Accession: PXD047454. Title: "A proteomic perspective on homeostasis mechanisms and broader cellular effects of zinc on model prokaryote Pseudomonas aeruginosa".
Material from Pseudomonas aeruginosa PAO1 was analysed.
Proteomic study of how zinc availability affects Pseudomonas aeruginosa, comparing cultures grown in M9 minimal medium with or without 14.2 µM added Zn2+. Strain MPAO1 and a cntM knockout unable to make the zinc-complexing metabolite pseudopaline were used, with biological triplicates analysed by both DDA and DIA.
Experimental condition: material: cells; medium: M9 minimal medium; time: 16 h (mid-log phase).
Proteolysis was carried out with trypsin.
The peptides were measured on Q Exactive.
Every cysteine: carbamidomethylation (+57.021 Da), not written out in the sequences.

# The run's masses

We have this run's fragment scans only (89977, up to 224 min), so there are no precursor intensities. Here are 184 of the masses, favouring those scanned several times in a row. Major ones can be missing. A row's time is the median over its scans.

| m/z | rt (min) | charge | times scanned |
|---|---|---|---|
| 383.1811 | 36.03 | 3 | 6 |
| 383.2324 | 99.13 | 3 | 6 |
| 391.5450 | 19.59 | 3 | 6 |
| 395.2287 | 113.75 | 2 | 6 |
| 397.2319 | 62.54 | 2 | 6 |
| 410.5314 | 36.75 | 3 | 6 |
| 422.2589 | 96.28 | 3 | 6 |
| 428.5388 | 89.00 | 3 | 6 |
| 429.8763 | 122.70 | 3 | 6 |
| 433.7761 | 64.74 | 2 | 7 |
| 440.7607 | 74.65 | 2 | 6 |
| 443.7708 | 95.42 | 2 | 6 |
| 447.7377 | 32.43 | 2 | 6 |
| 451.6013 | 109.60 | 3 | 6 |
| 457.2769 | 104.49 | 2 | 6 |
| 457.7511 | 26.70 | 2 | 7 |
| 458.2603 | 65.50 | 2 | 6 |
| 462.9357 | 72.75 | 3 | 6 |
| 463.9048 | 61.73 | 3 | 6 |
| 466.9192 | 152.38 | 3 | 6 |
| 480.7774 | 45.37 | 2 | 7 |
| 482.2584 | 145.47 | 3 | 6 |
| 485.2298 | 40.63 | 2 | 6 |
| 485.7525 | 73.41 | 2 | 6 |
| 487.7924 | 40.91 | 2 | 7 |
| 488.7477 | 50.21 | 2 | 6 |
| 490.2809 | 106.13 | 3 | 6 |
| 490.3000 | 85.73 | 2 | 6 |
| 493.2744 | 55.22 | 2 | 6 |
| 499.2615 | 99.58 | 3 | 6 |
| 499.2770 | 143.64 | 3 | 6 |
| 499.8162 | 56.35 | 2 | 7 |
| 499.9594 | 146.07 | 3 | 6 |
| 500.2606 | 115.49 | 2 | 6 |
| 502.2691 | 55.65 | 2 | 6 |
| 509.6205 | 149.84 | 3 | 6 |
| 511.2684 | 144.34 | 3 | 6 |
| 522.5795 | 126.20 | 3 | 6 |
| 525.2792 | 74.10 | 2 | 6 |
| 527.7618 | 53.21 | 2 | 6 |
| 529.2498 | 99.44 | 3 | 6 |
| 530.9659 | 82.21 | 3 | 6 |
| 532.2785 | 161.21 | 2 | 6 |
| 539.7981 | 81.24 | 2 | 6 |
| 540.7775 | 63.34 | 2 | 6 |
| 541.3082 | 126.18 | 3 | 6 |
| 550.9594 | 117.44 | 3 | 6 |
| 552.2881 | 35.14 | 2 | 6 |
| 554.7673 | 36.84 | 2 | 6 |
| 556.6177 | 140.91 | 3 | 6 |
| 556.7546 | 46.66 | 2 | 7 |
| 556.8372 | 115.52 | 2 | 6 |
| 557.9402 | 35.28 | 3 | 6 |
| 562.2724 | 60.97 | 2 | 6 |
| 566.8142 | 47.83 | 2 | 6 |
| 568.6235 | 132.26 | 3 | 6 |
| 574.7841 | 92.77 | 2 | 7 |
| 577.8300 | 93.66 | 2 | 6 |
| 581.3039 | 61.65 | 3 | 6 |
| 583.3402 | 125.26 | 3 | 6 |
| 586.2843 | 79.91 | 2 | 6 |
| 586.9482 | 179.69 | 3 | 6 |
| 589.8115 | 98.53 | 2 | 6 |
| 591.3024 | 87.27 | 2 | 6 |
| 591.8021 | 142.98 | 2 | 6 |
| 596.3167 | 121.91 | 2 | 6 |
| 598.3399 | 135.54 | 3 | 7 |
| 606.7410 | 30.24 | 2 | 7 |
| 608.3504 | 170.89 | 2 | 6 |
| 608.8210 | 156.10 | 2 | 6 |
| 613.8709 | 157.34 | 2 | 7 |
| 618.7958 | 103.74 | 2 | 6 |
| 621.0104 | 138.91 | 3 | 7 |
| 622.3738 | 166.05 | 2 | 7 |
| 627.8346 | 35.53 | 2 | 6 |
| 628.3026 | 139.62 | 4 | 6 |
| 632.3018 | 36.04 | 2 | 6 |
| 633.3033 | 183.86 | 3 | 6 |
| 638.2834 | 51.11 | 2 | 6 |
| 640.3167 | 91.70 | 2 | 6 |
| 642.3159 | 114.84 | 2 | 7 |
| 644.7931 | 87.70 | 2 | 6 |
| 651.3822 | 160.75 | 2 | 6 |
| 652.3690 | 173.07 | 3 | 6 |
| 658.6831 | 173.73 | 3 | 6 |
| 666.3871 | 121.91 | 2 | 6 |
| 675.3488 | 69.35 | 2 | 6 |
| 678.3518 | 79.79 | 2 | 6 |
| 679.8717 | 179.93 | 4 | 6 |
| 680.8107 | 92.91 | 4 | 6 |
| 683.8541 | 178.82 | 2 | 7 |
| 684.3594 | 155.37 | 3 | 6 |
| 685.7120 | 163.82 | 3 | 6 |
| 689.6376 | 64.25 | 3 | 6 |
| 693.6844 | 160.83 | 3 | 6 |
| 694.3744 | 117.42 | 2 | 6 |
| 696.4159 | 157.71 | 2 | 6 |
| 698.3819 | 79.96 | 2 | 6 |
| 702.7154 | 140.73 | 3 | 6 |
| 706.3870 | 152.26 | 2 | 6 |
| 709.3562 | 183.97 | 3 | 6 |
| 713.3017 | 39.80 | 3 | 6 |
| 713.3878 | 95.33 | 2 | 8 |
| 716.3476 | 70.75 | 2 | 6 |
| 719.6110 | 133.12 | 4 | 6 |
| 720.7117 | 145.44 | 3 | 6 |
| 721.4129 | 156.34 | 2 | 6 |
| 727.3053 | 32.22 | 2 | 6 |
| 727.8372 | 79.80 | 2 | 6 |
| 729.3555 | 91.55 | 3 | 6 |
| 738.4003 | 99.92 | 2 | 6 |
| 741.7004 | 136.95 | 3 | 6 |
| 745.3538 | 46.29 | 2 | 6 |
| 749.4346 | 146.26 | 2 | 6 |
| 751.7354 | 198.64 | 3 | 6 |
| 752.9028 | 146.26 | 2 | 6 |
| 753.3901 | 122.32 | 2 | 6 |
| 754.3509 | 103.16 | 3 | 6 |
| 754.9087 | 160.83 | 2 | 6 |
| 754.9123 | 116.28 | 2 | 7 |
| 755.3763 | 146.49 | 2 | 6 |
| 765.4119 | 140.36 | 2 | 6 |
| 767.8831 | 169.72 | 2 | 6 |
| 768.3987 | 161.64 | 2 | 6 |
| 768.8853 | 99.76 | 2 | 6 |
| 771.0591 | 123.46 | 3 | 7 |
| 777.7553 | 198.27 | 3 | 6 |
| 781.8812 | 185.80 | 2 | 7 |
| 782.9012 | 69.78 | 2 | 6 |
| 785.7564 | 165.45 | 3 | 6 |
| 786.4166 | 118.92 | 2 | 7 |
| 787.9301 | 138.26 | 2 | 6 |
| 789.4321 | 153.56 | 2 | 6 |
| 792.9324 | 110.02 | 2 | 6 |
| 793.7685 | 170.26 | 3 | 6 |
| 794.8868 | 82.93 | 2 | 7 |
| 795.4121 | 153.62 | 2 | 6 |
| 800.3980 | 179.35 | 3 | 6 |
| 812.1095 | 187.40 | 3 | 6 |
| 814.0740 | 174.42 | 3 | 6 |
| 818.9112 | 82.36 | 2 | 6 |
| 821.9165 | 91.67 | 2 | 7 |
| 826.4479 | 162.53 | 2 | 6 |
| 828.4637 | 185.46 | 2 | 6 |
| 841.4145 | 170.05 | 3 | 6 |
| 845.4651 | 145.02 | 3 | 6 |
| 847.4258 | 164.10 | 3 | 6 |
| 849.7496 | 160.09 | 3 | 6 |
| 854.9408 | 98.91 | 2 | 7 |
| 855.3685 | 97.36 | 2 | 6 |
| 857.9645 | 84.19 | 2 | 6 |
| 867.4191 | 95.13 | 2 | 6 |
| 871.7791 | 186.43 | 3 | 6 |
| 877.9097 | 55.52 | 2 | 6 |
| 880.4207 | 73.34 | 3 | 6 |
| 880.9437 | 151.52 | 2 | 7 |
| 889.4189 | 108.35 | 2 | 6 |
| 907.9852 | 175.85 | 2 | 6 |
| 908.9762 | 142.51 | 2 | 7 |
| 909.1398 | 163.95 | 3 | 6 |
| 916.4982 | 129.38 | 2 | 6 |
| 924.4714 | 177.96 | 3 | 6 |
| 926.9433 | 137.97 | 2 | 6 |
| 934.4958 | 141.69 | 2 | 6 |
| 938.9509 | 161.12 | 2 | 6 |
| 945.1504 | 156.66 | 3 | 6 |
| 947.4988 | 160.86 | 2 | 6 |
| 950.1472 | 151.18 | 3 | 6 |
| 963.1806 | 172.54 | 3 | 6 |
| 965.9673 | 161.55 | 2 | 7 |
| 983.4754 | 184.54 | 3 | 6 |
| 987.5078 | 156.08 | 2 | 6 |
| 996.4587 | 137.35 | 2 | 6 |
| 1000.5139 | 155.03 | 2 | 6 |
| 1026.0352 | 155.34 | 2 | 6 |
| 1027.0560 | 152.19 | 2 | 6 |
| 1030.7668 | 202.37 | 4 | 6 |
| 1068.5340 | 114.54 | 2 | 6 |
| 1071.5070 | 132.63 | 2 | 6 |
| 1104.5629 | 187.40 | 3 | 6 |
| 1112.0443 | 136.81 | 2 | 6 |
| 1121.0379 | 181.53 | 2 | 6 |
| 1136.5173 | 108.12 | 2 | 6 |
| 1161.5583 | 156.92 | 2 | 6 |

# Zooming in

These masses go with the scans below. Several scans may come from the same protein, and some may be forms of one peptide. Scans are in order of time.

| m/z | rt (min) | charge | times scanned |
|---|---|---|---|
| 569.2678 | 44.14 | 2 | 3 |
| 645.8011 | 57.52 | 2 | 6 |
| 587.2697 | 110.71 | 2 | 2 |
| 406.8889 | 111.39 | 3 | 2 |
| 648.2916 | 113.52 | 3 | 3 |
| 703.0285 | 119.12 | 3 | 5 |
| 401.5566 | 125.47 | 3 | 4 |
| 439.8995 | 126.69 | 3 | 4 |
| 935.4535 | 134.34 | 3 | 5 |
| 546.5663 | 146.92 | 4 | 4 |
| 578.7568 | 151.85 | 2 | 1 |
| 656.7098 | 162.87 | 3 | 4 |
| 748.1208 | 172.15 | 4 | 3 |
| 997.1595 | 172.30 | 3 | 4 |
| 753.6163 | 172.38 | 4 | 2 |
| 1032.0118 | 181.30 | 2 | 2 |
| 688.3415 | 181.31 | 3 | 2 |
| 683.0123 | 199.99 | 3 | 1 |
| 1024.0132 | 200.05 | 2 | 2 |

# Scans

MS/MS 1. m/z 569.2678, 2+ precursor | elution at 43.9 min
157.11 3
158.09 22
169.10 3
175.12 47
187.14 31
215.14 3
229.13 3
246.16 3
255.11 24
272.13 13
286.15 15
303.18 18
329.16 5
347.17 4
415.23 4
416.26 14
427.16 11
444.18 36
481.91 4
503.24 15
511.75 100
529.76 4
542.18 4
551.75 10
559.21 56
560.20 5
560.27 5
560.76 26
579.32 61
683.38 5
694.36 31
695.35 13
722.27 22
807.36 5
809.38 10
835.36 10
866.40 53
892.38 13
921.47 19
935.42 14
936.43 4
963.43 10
Best hit: DRGDDYLGAR
Est. probability: 99%
Annotated peaks: y9^2 = 511.75, y5 = 579.32, b5 = 559.21, y8 = 866.40, y1 = 175.12, b4 = 444.18, y6 = 694.36, precursor-NH3^2 = 560.76, b2-NH3 = 255.11, y1-NH3 = 158.09, b6 = 722.27, y3 = 303.18, y3-NH3 = 286.15, y9-NH3^2 = 503.24, y4 = 416.26, b8 = 892.38, b2 = 272.13, b4-NH3 = 427.16, b7 = 835.36, y7 = 809.38, a7 = 807.36, b3 = 329.16, b5-NH3 = 542.18, y2-NH3 = 229.13, y2 = 246.16, y1-H2O = 157.11

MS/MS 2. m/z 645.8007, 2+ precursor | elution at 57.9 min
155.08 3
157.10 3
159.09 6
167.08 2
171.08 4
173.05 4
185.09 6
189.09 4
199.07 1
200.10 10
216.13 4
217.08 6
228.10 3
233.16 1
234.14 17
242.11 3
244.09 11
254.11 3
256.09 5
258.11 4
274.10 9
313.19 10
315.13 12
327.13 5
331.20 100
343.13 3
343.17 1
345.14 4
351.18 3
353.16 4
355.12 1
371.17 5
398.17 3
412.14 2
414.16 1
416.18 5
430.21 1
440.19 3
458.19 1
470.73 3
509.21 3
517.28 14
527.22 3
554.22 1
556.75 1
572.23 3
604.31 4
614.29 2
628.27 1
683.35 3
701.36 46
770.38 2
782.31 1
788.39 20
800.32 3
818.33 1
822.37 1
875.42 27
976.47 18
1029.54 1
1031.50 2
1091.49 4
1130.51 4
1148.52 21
Best hit: AAGDTSSPSWPSK
Est. probability: 99%
Annotated peaks: y3 = 331.20, y6 = 701.36, y8 = 875.42, y11 = 1148.52, y7 = 788.39, y9 = 976.47, y2 = 234.14, y4 = 517.28, b4 = 315.13, internal AGD = 244.09, y3-H2O = 313.19, b3 = 200.10, internal GDT = 274.10, imm(W) = 159.09, internal SP = 185.09, internal DT = 217.08, b5 = 416.18, internal GDT-H2O = 256.09, internal PSW = 371.17, y5 = 604.31, internal AGDT = 345.14, internal PSW-H2O = 353.16, y10 = 1091.49, y2-H2O = 216.13, internal TS-H2O = 171.08, internal TS = 189.09, y11-H2O = 1130.51, internal GD = 173.05, internal SP-CO = 157.10, b5-H2O = 398.17, y6-H2O = 683.35, b7-H2O = 572.23, y6^2 = 351.18, y7-H2O = 770.38, internal SP-H2O = 167.08, internal DT-H2O = 199.07

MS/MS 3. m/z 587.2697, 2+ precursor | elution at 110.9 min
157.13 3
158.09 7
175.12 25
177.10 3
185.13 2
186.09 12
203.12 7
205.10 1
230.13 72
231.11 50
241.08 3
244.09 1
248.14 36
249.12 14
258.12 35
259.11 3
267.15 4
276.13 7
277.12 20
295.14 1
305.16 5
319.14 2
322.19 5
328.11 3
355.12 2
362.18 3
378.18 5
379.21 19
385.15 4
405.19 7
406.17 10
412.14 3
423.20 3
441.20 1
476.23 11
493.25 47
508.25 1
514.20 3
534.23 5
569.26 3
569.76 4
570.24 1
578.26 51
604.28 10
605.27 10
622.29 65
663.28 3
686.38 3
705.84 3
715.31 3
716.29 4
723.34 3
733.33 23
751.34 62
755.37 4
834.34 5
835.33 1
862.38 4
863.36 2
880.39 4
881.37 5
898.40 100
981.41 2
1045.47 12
Best hit: QFFEENGFR
Est. probability: 99%
Annotated peaks: y7 = 898.40, y5 = 622.29, y6 = 751.34, precursor-H2O^2 = 578.26, y4 = 493.25, a2 = 248.14, b2-H2O = 258.12, y1 = 175.12, y6-H2O = 733.33, internal FE = 277.12, y3 = 379.21, internal FE-CO = 249.12, y8 = 1045.47, y4-NH3 = 476.23, y5-H2O = 604.28, y5-NH3 = 605.27, b3-NH3 = 406.17, b2 = 276.13, b3-H2O = 405.19, y1-NH3 = 158.09, y7-NH3 = 881.37, y2-NH3 = 305.16, y2 = 322.19, b4-H2O = 534.23, b7-H2O = 834.34, y7-H2O = 880.39, internal FF-CO = 267.15, y3-NH3 = 362.18, b2-NH3 = 259.11, b3 = 423.20, internal GF-CO = 177.10, b5-H2O = 663.28, internal NGF = 319.14, b8-H2O = 981.41, y7-NH3^2 = 441.20, internal EN = 244.09, b7-NH3 = 835.33, internal GF = 205.10, internal FF = 295.14

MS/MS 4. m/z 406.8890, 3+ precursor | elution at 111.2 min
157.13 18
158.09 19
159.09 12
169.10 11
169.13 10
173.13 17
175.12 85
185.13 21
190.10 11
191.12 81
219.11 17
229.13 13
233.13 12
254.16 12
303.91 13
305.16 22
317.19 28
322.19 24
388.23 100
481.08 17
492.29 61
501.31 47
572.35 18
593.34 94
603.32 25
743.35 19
Best hit: M[+15.9949]LDSALALAAAR
Est. probability: 90%
Annotated peaks: y4 = 388.23, y1 = 175.12, y5 = 501.31, y3 = 317.19, y1-NH3 = 158.09, y6 = 572.35, y2-NH3 = 229.13, a2 = 233.13

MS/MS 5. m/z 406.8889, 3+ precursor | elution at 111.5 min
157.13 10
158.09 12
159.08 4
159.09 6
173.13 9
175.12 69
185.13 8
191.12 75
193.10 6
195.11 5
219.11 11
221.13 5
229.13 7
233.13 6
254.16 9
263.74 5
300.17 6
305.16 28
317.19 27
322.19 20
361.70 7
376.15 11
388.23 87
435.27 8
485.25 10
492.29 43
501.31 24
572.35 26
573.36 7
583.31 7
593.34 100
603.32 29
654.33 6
The same precursor as scan 4 and at about the same time. Shared peaks include scan 4's y1, y3, y4, y5 and y6.
Best hit: M[+15.9949]LDSALALAAAR
Est. probability: 99%
Annotated peaks: y4 = 388.23, y1 = 175.12, y3 = 317.19, y6 = 572.35, y5 = 501.31, y1-NH3 = 158.09, b3 = 376.15, b6-CH4SO = 583.31, y2-NH3 = 229.13, y3-NH3 = 300.17, a2 = 233.13

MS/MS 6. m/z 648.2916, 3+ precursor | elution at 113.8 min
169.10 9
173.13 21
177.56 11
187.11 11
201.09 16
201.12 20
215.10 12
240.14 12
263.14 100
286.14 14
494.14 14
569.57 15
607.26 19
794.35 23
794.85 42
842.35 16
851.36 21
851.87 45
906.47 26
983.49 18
Best hit: unknown

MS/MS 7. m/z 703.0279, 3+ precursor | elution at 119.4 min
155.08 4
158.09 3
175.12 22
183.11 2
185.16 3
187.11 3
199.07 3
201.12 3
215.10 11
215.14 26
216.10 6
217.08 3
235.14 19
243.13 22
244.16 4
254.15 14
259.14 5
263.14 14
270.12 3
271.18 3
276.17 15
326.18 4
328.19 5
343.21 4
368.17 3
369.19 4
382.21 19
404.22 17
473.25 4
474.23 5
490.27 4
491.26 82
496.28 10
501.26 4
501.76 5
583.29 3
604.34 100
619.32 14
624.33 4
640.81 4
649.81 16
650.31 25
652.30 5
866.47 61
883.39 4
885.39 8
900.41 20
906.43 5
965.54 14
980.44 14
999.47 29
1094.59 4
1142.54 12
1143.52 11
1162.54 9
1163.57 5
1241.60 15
Best hit: IEPGVQSNTSEVYVLSQTR
Est. probability: 99%
Annotated peaks: y5 = 604.34, y4 = 491.26, y7 = 866.47, a2 = 215.14, b2 = 243.13, y1 = 175.12, internal PGVQ = 382.21, internal VY-CO = 235.14, y3 = 404.22, b12 = 1241.60, y2 = 276.17, y8 = 965.54, internal VY = 263.14, internal PGV = 254.15, b11 = 1142.54, b5 = 496.28, internal QS = 216.10, y2-NH3 = 259.14, y4-NH3 = 474.23, internal PG = 155.08, y9 = 1094.59, y6-H2O^2 = 343.21, y4-H2O = 473.25, b6 = 624.33, internal PGVQSN = 583.29, internal SE-H2O = 199.07, y1-NH3 = 158.09, internal LS = 201.12, internal SE = 217.08, internal LS-H2O = 183.11

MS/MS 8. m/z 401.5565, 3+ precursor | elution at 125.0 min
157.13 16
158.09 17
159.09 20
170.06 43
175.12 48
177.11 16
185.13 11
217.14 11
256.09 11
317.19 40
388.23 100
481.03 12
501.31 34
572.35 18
Compared with scan 5, the neutral mass is about 16.00 Da lighter. Shared peaks include scan 5's y1, y3, y4, y5 and y6.
Best hit: MLDSALALAAAR
Est. probability: 90%
Annotated peaks: y4 = 388.23, y1 = 175.12, y3 = 317.19, y5 = 501.31, y6 = 572.35, y1-NH3 = 158.09, internal AL-CO = 157.13, a2 = 217.14, internal AL = 185.13

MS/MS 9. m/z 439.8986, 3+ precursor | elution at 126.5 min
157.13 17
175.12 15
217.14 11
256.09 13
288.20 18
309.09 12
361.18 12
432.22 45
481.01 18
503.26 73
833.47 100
Best hit: MLDSALALAAARD
Est. probability: 90%
Annotated peaks: y5 = 503.26, y4 = 432.22, y3 = 361.18, a2 = 217.14

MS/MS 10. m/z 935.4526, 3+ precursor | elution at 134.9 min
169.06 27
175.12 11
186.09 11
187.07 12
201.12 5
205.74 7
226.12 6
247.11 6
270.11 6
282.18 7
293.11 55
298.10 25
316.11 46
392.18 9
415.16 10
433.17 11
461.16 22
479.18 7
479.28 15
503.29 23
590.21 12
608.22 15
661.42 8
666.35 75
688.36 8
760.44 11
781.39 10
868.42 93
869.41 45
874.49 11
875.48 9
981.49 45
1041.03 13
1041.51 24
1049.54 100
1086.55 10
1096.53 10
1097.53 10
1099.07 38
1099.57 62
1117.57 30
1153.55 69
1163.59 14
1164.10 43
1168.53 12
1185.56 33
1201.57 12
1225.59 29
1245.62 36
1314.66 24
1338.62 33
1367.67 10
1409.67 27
Best hit: EGEYEVPRPQPLANAGDISDYSLQR
Est. probability: 99%
Annotated peaks: y19^2 = 1049.54, y7 = 868.42, y5 = 666.35, y10 = 1153.55, y20^2 13C = 1099.57, internal EY = 293.11, b3 = 316.11, y8 = 981.49, y20^2 = 1099.07, b10 = 1185.56, y12 = 1338.62, b2-H2O = 169.06, y13 = 1409.67, b3-H2O = 298.10, y4 = 503.29, b4-H2O = 461.16, internal PRPQ = 479.28, b5 = 608.22, y21^2 = 1163.59, y19-NH3^2 = 1041.03, b5-H2O = 590.21, b2 = 187.07, b10-NH3 = 1168.53, internal AN = 186.09, y1 = 175.12, y9 13C = 1097.53, y9 = 1096.53, y6 = 781.39, b4 = 479.18, internal PLA = 282.18, internal PQ = 226.12, internal IS = 201.12

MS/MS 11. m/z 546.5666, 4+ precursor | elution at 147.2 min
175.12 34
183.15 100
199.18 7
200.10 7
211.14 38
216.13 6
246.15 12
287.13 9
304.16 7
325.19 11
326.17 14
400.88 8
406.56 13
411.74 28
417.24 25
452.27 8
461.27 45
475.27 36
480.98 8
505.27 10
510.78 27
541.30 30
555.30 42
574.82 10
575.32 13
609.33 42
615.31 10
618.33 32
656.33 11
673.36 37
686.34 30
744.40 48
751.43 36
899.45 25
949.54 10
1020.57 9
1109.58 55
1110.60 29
Best hit: SKPLDPLLPIPLNVATTHEK
Est. probability: 90%
Annotated peaks: y10 = 1109.58, y10^2 = 555.30, b7 = 751.43, b5 = 541.30, y6 = 686.34, y8 = 899.45, internal PLD = 326.17, internal PLN = 325.19, y5 = 615.31, b2 = 216.13

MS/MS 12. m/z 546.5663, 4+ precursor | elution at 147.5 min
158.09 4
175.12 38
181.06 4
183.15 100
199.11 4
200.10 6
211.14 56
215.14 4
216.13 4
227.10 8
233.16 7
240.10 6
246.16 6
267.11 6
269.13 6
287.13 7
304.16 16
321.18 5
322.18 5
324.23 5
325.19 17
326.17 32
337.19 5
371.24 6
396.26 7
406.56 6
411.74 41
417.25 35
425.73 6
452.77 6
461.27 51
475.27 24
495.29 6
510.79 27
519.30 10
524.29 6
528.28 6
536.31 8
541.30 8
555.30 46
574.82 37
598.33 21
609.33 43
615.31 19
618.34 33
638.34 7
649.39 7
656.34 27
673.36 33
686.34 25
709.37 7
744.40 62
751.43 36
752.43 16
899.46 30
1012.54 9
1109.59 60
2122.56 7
Same precursor as scan 11 and at about the same time. Recurring here: that scan's b2, b5, b7, y5, y6, y8, y10 and y10^2.
Best hit: SKPLDPLLPIPLNVATTHEK
Est. probability: 90%
Annotated peaks: y10 = 1109.59, y10^2 = 555.30, b7 = 751.43, internal PLD = 326.17, y8 = 899.46, y6 = 686.34, y5 = 615.31, internal PLN = 325.19, y9 = 1012.54, b5 = 541.30, internal PLDPLL = 649.39, internal PLNVA = 495.29, internal PLL = 324.23, b2 = 216.13, b2-NH3 = 199.11

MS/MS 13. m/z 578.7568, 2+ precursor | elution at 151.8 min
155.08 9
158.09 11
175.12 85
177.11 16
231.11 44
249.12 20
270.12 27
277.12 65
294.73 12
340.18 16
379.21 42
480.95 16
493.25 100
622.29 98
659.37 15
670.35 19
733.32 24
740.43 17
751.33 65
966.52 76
Against scan 3, the neutral mass is about 17.03 Da lighter. The peaks in common include scan 3's y1, y3, y4, y5 and y6.
Best hit: [-17.0265]-QFFEENGFR
Est. probability: 99%
Annotated peaks: y4 = 493.25, y5 = 622.29, y1 = 175.12, y6 = 751.33, internal FE = 277.12, a2 = 231.11, y3 = 379.21, y6-H2O = 733.32, internal FE-CO = 249.12, y1-NH3 = 158.09

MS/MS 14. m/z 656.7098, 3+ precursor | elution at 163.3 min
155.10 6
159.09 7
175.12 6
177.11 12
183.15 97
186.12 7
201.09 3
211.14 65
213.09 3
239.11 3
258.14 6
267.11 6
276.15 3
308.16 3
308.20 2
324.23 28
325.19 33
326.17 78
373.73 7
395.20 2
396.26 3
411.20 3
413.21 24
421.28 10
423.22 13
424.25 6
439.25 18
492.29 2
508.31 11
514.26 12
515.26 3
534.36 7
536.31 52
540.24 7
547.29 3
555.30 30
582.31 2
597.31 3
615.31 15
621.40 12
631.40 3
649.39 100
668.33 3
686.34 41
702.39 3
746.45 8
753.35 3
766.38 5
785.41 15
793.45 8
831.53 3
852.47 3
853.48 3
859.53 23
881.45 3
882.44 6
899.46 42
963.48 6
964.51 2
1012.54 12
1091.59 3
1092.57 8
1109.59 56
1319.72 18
Relative to scan 12, the neutral mass is about 215.13 Da lighter. Shared peaks include that scan's y5, y6, y8, y9, y10 and y10^2. Moved by the same mass: scan 12's b5 to 326.17 (b3 here), b7 to 536.31 (b5 here).
Best hit: PLDPLLPIPLNVATTHEK
Est. probability: 99%
Annotated peaks: b6 = 649.39, a2 = 183.15, b3 = 326.17, b2 = 211.14, y10 = 1109.59, b5 = 536.31, y8 = 899.46, y6 = 686.34, internal PLN = 325.19, y10^2 = 555.30, internal PLL = 324.23, y3 = 413.21, b8 = 859.53, internal LDPL = 439.25, y12 = 1319.72, y5 = 615.31, y7 = 785.41, b4 = 423.22, y9 = 1012.54, a6 = 621.40, y4 = 514.26, a5 = 508.31, y10-NH3 = 1092.57, b7 = 746.45, internal PLLPI = 534.36, y8-NH3 = 882.44, internal PLNV = 424.25, y2-H2O = 258.14, internal HE = 267.11, a8 = 831.53, y10-H2O = 1091.59, internal TH = 239.11, y5^2 = 308.16, internal DP = 213.09, y2 = 276.15, internal ATTH = 411.20, y6-H2O = 668.33, y8-H2O = 881.45, y3-H2O = 395.20, internal PIP = 308.20

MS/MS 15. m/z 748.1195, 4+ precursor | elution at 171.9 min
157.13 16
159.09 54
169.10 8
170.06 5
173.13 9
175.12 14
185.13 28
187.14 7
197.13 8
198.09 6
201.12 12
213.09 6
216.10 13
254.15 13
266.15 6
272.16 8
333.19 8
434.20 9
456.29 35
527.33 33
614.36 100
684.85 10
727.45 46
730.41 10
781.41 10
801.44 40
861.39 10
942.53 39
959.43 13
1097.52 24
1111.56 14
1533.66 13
Best hit: IADERPQTGEFSSDWQSLSQLSAPLAR
Est. probability: 90%
Annotated peaks: y6 = 614.36, imm(W) = 159.09, y7 = 727.45, y9 = 942.53, y4 = 456.29, y5 = 527.33, b2 = 185.13, b10 = 1097.52, a2 = 157.13, y1 = 175.12, internal QS = 216.10, internal SL = 201.12, internal SL-CO = 173.13, a3 = 272.16, internal AP = 169.10, internal QS-H2O = 198.09

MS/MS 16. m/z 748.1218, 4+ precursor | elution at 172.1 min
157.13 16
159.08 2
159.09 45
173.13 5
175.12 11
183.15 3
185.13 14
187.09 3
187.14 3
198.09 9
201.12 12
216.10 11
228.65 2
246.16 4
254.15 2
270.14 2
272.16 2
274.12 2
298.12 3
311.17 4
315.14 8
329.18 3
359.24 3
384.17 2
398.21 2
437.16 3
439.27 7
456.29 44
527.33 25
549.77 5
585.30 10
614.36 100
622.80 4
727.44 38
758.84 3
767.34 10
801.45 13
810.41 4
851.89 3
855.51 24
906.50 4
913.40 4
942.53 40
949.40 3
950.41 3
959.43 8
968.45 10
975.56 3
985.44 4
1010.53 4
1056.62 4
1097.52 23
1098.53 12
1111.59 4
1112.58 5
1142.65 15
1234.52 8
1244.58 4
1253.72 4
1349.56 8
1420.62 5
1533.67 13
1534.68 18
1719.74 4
The same precursor as scan 15 and at about the same time. Recurring here: that scan's b2, b10, y1, y4, y5, y6, y7 and y9.
Best hit: IADERPQTGEFSSDWQSLSQLSAPLAR
Est. probability: 99%
Annotated peaks: y6 = 614.36, imm(W) = 159.09, y4 = 456.29, y9 = 942.53, y7 = 727.44, y5 = 527.33, y8 = 855.51, b10 = 1097.52, b14 13C = 1534.68, a2 = 157.13, y11 = 1142.65, b2 = 185.13, b14 = 1533.67, internal SL = 201.12, y1 = 175.12, internal QS = 216.10, b5 = 585.30, b14^2 = 767.34, internal QS-H2O = 198.09, internal WQ = 315.14, y4-NH3 = 439.27, internal SL-CO = 173.13, b7 = 810.41, b11 = 1244.58, internal QSL-H2O = 311.17, y2 = 246.16, b11^2 = 622.80, b15 = 1719.74, internal QSL = 329.18, y3 = 359.24, a3 = 272.16, y4^2 = 228.65

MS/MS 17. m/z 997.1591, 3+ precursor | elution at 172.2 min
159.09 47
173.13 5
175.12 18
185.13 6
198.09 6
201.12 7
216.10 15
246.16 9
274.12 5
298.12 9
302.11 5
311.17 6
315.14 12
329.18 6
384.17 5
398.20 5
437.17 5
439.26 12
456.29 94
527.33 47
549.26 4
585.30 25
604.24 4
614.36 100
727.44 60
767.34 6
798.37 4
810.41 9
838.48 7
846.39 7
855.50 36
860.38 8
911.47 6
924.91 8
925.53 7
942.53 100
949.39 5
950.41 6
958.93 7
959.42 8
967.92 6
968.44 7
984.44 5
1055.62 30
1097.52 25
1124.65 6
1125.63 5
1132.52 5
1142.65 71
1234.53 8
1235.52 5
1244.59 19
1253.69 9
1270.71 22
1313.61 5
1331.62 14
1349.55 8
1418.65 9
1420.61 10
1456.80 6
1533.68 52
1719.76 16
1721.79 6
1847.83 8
The same neutral mass as scan 16, in a different charge state and at about the same time. Recurring here: that scan's y2, y4, y5, y6, y7, y8, y9 and y11.
Best hit: IADERPQTGEFSSDWQSLSQLSAPLAR
Est. probability: 99%
Annotated peaks: y6 = 614.36, y9 = 942.53, y4 = 456.29, y11 = 1142.65, y7 = 727.44, b14 = 1533.68, imm(W) = 159.09, y5 = 527.33, y8 = 855.50, y10 = 1055.62, b10 = 1097.52, b5 = 585.30, y12 = 1270.71, b11 = 1244.59, y1 = 175.12, b15 = 1719.76, internal QS = 216.10, b12 = 1331.62, internal WQ = 315.14, y4-NH3 = 439.26, b13 = 1418.65, y2 = 246.16, b7 = 810.41, y12-NH3 = 1253.69, b17-NH3^2 = 959.42, b16 = 1847.83, b15^2 = 860.38, y8-NH3 = 838.48, internal SL = 201.12, internal QS-H2O = 198.09, b14^2 = 767.34, internal QSL = 329.18, b2 = 185.13, y11-H2O = 1124.65, internal QSL-H2O = 311.17, b17^2 = 967.92, y13 = 1456.80, internal DW-CO = 274.12, y11-NH3 = 1125.63, internal SL-CO = 173.13, b12-H2O = 1313.61, internal FSSD = 437.17, internal DW = 302.11, b10^2 = 549.26

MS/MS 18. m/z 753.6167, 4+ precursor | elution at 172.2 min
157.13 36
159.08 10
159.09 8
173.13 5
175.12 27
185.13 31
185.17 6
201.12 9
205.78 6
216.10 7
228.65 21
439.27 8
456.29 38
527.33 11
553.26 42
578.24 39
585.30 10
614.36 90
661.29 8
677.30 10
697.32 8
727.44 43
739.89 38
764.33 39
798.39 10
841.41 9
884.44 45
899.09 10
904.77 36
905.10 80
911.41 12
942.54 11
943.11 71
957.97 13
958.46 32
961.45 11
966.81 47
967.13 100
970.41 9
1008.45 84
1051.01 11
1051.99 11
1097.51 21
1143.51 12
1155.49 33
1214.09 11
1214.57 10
Compared with scan 16, this peptide measures about 21.98 Da heavier. The peaks in common include that scan's b10, y1, y4, y4^2, y5, y6, y7 and y9.
Best hit: IADERPQTGEFSSDWQSLSQLSAPLAR with a sodium ion in place of a proton (+21.982 Da); the site is not settled
Est. probability: 90%
Annotated peaks: y6 = 614.36, y24^3 13C = 905.10, y25^3 = 943.11, y26^3 = 966.81, y16^2 = 884.44, y7 = 727.44, y4 = 456.29, a2 = 157.13, y24^3 = 904.77, b2 = 185.13, y1 = 175.12, b10 = 1097.51, y4^2 = 228.65, y17^2 = 957.97, y9 = 942.54, y22^2 = 1214.09, y5 = 527.33, y19^2 = 1051.01, internal TG = 159.08, b5 = 585.30, internal SL = 201.12, b17-NH3^2 = 970.41, imm(W) = 159.09, y4-NH3 = 439.27, internal QS = 216.10, internal SL-CO = 173.13

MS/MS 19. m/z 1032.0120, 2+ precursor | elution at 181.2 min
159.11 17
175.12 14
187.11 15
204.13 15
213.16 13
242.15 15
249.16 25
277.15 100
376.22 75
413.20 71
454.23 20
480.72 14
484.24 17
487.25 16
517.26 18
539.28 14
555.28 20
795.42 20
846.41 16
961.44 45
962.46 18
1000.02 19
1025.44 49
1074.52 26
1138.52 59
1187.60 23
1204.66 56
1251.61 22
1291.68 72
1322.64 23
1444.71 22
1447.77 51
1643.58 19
Best hit: SVAPSLDAALLDEM[+15.9949]VASMAR
Est. probability: 75%
Other possibilities: SVAPSLDAALLDEMVASM[+15.9949]AR (10%)
Annotated peaks for the leading candidate: internal PSLD = 413.20, y10 = 1138.52, y9 = 1025.44, y9-CH4SO = 961.44, y10-CH4SO = 1074.52, y11-CH4SO = 1187.60, y12 = 1322.64, y11 = 1251.61, y14-CH4SO = 1444.71, internal PSLDAA = 555.28, precursor-CH4SO^2 = 1000.02, a2 = 159.11, internal PSLDA = 484.24, y8-CH4SO = 846.41, b2 = 187.11, y1 = 175.12
Further peaks fit a co-eluting peptide: YLVLQGVSPAQLELVSYGK (2+), giving y2 = 204.13, b2 = 277.15, y4 = 454.23, y7 = 795.42, y11 = 1204.66, y12 = 1291.68, y14 = 1447.77

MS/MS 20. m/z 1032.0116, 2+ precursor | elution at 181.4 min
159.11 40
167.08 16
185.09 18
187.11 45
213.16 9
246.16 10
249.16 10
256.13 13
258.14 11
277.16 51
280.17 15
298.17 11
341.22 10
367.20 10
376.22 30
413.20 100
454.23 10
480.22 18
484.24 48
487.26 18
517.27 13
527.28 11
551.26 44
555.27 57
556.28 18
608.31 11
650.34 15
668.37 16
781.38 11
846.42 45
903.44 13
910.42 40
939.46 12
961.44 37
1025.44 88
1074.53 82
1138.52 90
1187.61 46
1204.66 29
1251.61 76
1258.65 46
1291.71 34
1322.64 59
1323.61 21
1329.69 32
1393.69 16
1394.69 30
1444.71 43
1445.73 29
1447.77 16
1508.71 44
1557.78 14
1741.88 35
Best hit: SVAPSLDAALLDEMVASM[+15.9949]AR
Est. probability: 99%
Annotated peaks: internal PSLD = 413.20, y10 = 1138.52, y9 = 1025.44, y10-CH4SO = 1074.53, y11 = 1251.61, y12 = 1322.64, internal PSLDA = 484.24, y11-CH4SO = 1187.61, y12-CH4SO = 1258.65, b2 = 187.11, y8-CH4SO = 846.42, y5 = 551.26, y14 = 1508.71, y14-CH4SO = 1444.71, y8 = 910.42, a2 = 159.11, y9-CH4SO = 961.44, y17-CH4SO = 1741.88, y13-CH4SO = 1329.69, y4 = 480.22, y5-CH4SO = 487.26, y13 = 1393.69, internal PSL-H2O = 280.17, y17^2 = 903.44, internal APS = 256.13, y7 = 781.38, internal PSL = 298.17, b3 = 258.14, y2 = 246.16
Further peaks fit a co-eluting peptide: YLVLQGVSPAQLELVSYGK (2+), giving b2 = 277.16, y3 = 367.20, b3 = 376.22, y4 = 454.23, y11 = 1204.66, y14 = 1447.77

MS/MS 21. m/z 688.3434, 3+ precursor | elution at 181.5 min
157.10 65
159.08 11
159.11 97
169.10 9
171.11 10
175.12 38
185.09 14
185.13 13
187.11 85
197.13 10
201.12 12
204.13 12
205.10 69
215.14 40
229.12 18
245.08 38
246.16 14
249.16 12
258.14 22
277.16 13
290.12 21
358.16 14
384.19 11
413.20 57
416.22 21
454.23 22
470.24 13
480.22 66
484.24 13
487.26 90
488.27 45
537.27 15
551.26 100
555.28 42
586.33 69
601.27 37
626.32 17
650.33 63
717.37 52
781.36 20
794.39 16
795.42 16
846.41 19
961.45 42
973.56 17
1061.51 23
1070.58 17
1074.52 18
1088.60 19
Same neutral mass as scan 20, at another charge and at about the same time. The peaks in common include scan 20's b2, b3, y2, y4, y5 and y7.
Best hit: SVAPSLDAALLDEMVASM[+15.9949]AR
Est. probability: 90%
Annotated peaks: y5 = 551.26, a2 = 159.11, y5-CH4SO = 487.26, b2 = 187.11, y6-CH4SO = 586.33, y4 = 480.22, y6 = 650.33, internal PSLD = 413.20, y7-CH4SO = 717.37, y9-CH4SO = 961.45, internal PSLDAA = 555.28, y1 = 175.12, b3 = 258.14, y4-CH4SO = 416.22, y7 = 781.36, y8-CH4SO = 846.41, y10-CH4SO = 1074.52, y2 = 246.16, internal LDE = 358.16, internal PSLDA = 484.24, b2-H2O = 169.10

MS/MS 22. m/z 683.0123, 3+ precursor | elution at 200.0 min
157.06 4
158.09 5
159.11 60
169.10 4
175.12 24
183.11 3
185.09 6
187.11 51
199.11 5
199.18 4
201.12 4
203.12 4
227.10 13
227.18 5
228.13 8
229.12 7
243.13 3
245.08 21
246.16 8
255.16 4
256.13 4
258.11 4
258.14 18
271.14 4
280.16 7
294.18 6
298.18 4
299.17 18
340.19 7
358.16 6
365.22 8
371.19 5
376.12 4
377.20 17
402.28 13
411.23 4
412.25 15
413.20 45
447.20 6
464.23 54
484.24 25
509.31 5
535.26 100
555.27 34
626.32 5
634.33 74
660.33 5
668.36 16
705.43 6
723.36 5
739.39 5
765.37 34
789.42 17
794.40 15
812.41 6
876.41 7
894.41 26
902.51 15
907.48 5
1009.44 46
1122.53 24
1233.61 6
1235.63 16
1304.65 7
Compared with scan 21, the neutral mass is about 15.99 Da lighter. The peaks in common include scan 21's b2, b3, y1 and y2. Moved by the same mass: scan 21's y4 to 464.23, y5 to 535.26, y6 to 634.33, y7 to 765.37.
Best hit: SVAPSLDAALLDEMVASMAR
Est. probability: 99%
Annotated peaks: y5 = 535.26, y6 = 634.33, a2 = 159.11, y4 = 464.23, b2 = 187.11, y9 = 1009.44, internal PSLD = 413.20, y7 = 765.37, internal PSLDAA = 555.27, y8 = 894.41, internal PSLDA = 484.24, y10 = 1122.53, y1 = 175.12, internal DE = 245.08, b3 = 258.14, y3 = 377.20, b9-H2O = 794.40, y2 = 246.16, internal LD = 229.12, y8-H2O = 876.41, internal PSL-H2O = 280.16, internal PS = 185.09, y4-NH3 = 447.20, internal LDE = 358.16, b9 = 812.41, b10-H2O = 907.48, b8-H2O = 723.36, internal LDAA = 371.19, y1-NH3 = 158.09, internal LL = 227.18, internal SL = 201.12, internal PSL = 298.18, internal DAA = 258.11, internal APS = 256.13, internal LL-CO = 199.18, internal DEM = 376.12, b2-H2O = 169.10, internal SL-H2O = 183.11

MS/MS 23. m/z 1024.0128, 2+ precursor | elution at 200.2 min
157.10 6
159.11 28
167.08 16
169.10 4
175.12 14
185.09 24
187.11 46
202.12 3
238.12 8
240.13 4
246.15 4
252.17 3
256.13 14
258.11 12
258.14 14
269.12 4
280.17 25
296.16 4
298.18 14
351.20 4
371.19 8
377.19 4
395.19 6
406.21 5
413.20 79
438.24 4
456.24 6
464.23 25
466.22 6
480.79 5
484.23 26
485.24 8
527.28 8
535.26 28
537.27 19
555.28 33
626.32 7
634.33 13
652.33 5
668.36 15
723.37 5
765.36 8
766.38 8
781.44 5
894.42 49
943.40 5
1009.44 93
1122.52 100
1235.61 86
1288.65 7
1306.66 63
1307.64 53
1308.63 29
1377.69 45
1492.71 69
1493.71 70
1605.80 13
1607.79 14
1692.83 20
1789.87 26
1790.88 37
Same neutral mass as scan 22, in a different charge state and at about the same time. Shared peaks include scan 22's y2, y3, y4, y5, y6, y8, y9 and y10.
Best hit: SVAPSLDAALLDEMVASMAR
Est. probability: 99%
Annotated peaks: y10 = 1122.52, y9 = 1009.44, y11 = 1235.61, internal PSLD = 413.20, y14 13C = 1493.71, y14 = 1492.71, y12 = 1306.66, y8 = 894.42, b2 = 187.11, y13 = 1377.69, y17 13C = 1790.88, internal PSLDAA = 555.28, a2 = 159.11, y5 = 535.26, y17 = 1789.87, internal PSL-H2O = 280.17, y4 = 464.23, internal PS = 185.09, y16 = 1692.83, internal PS-H2O = 167.08, y1 = 175.12, internal PSL = 298.18, b3 = 258.14, internal APS = 256.13, y15 = 1605.80, y6 = 634.33, internal DAA = 258.11, internal APS-H2O = 238.12, internal LDAA = 371.19, internal PS-CO = 157.10, b8-H2O = 723.37, b7-H2O = 652.33, y3 = 377.19, b2-H2O = 169.10, y2 = 246.15, b3-H2O = 240.13

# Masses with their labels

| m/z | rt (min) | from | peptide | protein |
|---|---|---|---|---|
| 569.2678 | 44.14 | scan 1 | DRGDDYLGAR | Outer membrane protein assembly factor BamC (Q9I4W2) |
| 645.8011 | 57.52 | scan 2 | AAGDTSSPSWPSK | Outer membrane protein assembly factor BamC (Q9I4W2) |
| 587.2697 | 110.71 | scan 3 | QFFEENGFR | Outer membrane protein assembly factor BamC (Q9I4W2) |
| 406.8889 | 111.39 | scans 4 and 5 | M[+15.9949]LDSALALAAAR | gap |
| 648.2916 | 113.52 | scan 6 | unassigned | - |
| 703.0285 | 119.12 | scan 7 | IEPGVQSNTSEVYVLSQTR | Outer membrane protein assembly factor BamC (Q9I4W2) |
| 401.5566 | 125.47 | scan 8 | MLDSALALAAAR | gap |
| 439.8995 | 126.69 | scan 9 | MLDSALALAAARD | gap |
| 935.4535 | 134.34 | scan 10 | EGEYEVPRPQPLANAGDISDYSLQR | Outer membrane protein assembly factor BamC (Q9I4W2) |
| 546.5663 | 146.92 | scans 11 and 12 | SKPLDPLLPIPLNVATTHEK | Outer membrane protein assembly factor BamC (Q9I4W2) |
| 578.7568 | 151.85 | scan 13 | [-17.0265]-QFFEENGFR | Outer membrane protein assembly factor BamC (Q9I4W2) |
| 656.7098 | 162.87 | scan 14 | PLDPLLPIPLNVATTHEK | Outer membrane protein assembly factor BamC (Q9I4W2) |
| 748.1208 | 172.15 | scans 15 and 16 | IADERPQTGEFSSDWQSLSQLSAPLAR | Outer membrane protein assembly factor BamC (Q9I4W2) |
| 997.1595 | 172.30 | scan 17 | IADERPQTGEFSSDWQSLSQLSAPLAR | Outer membrane protein assembly factor BamC (Q9I4W2) |
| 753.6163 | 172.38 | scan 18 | IADERPQTGEFSSDWQSLSQLSAPLAR, carrying a sodium ion in place of a proton (+21.982 Da) at an undetermined site | Outer membrane protein assembly factor BamC (Q9I4W2) |
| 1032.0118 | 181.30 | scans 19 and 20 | SVAPSLDAALLDEMVASM[+15.9949]AR | Outer membrane protein assembly factor BamC (Q9I4W2) |
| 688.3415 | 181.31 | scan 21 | SVAPSLDAALLDEMVASM[+15.9949]AR | Outer membrane protein assembly factor BamC (Q9I4W2) |
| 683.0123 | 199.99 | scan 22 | SVAPSLDAALLDEMVASMAR | Outer membrane protein assembly factor BamC (Q9I4W2) |
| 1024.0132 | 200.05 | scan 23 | SVAPSLDAALLDEMVASMAR | Outer membrane protein assembly factor BamC (Q9I4W2) |

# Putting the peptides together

- Scans 1, 2, 3, 7, 10, 11, 12, 13, 14, 15, 16, 17, 18, 19, 20, 21, 22 and 23: 9 peptides of Outer membrane protein assembly factor BamC (PA1011, Q9I4W2). These scans cover residues 32-41, 54-98, 120-155 and 176-227 of its 396 residues.
- Scans 4, 5, 8 and 9: 2 peptides of Glyceraldehyde-3-phosphate dehydrogenase (gap, P27726). These scans cover residues 322-334 of its 334 residues.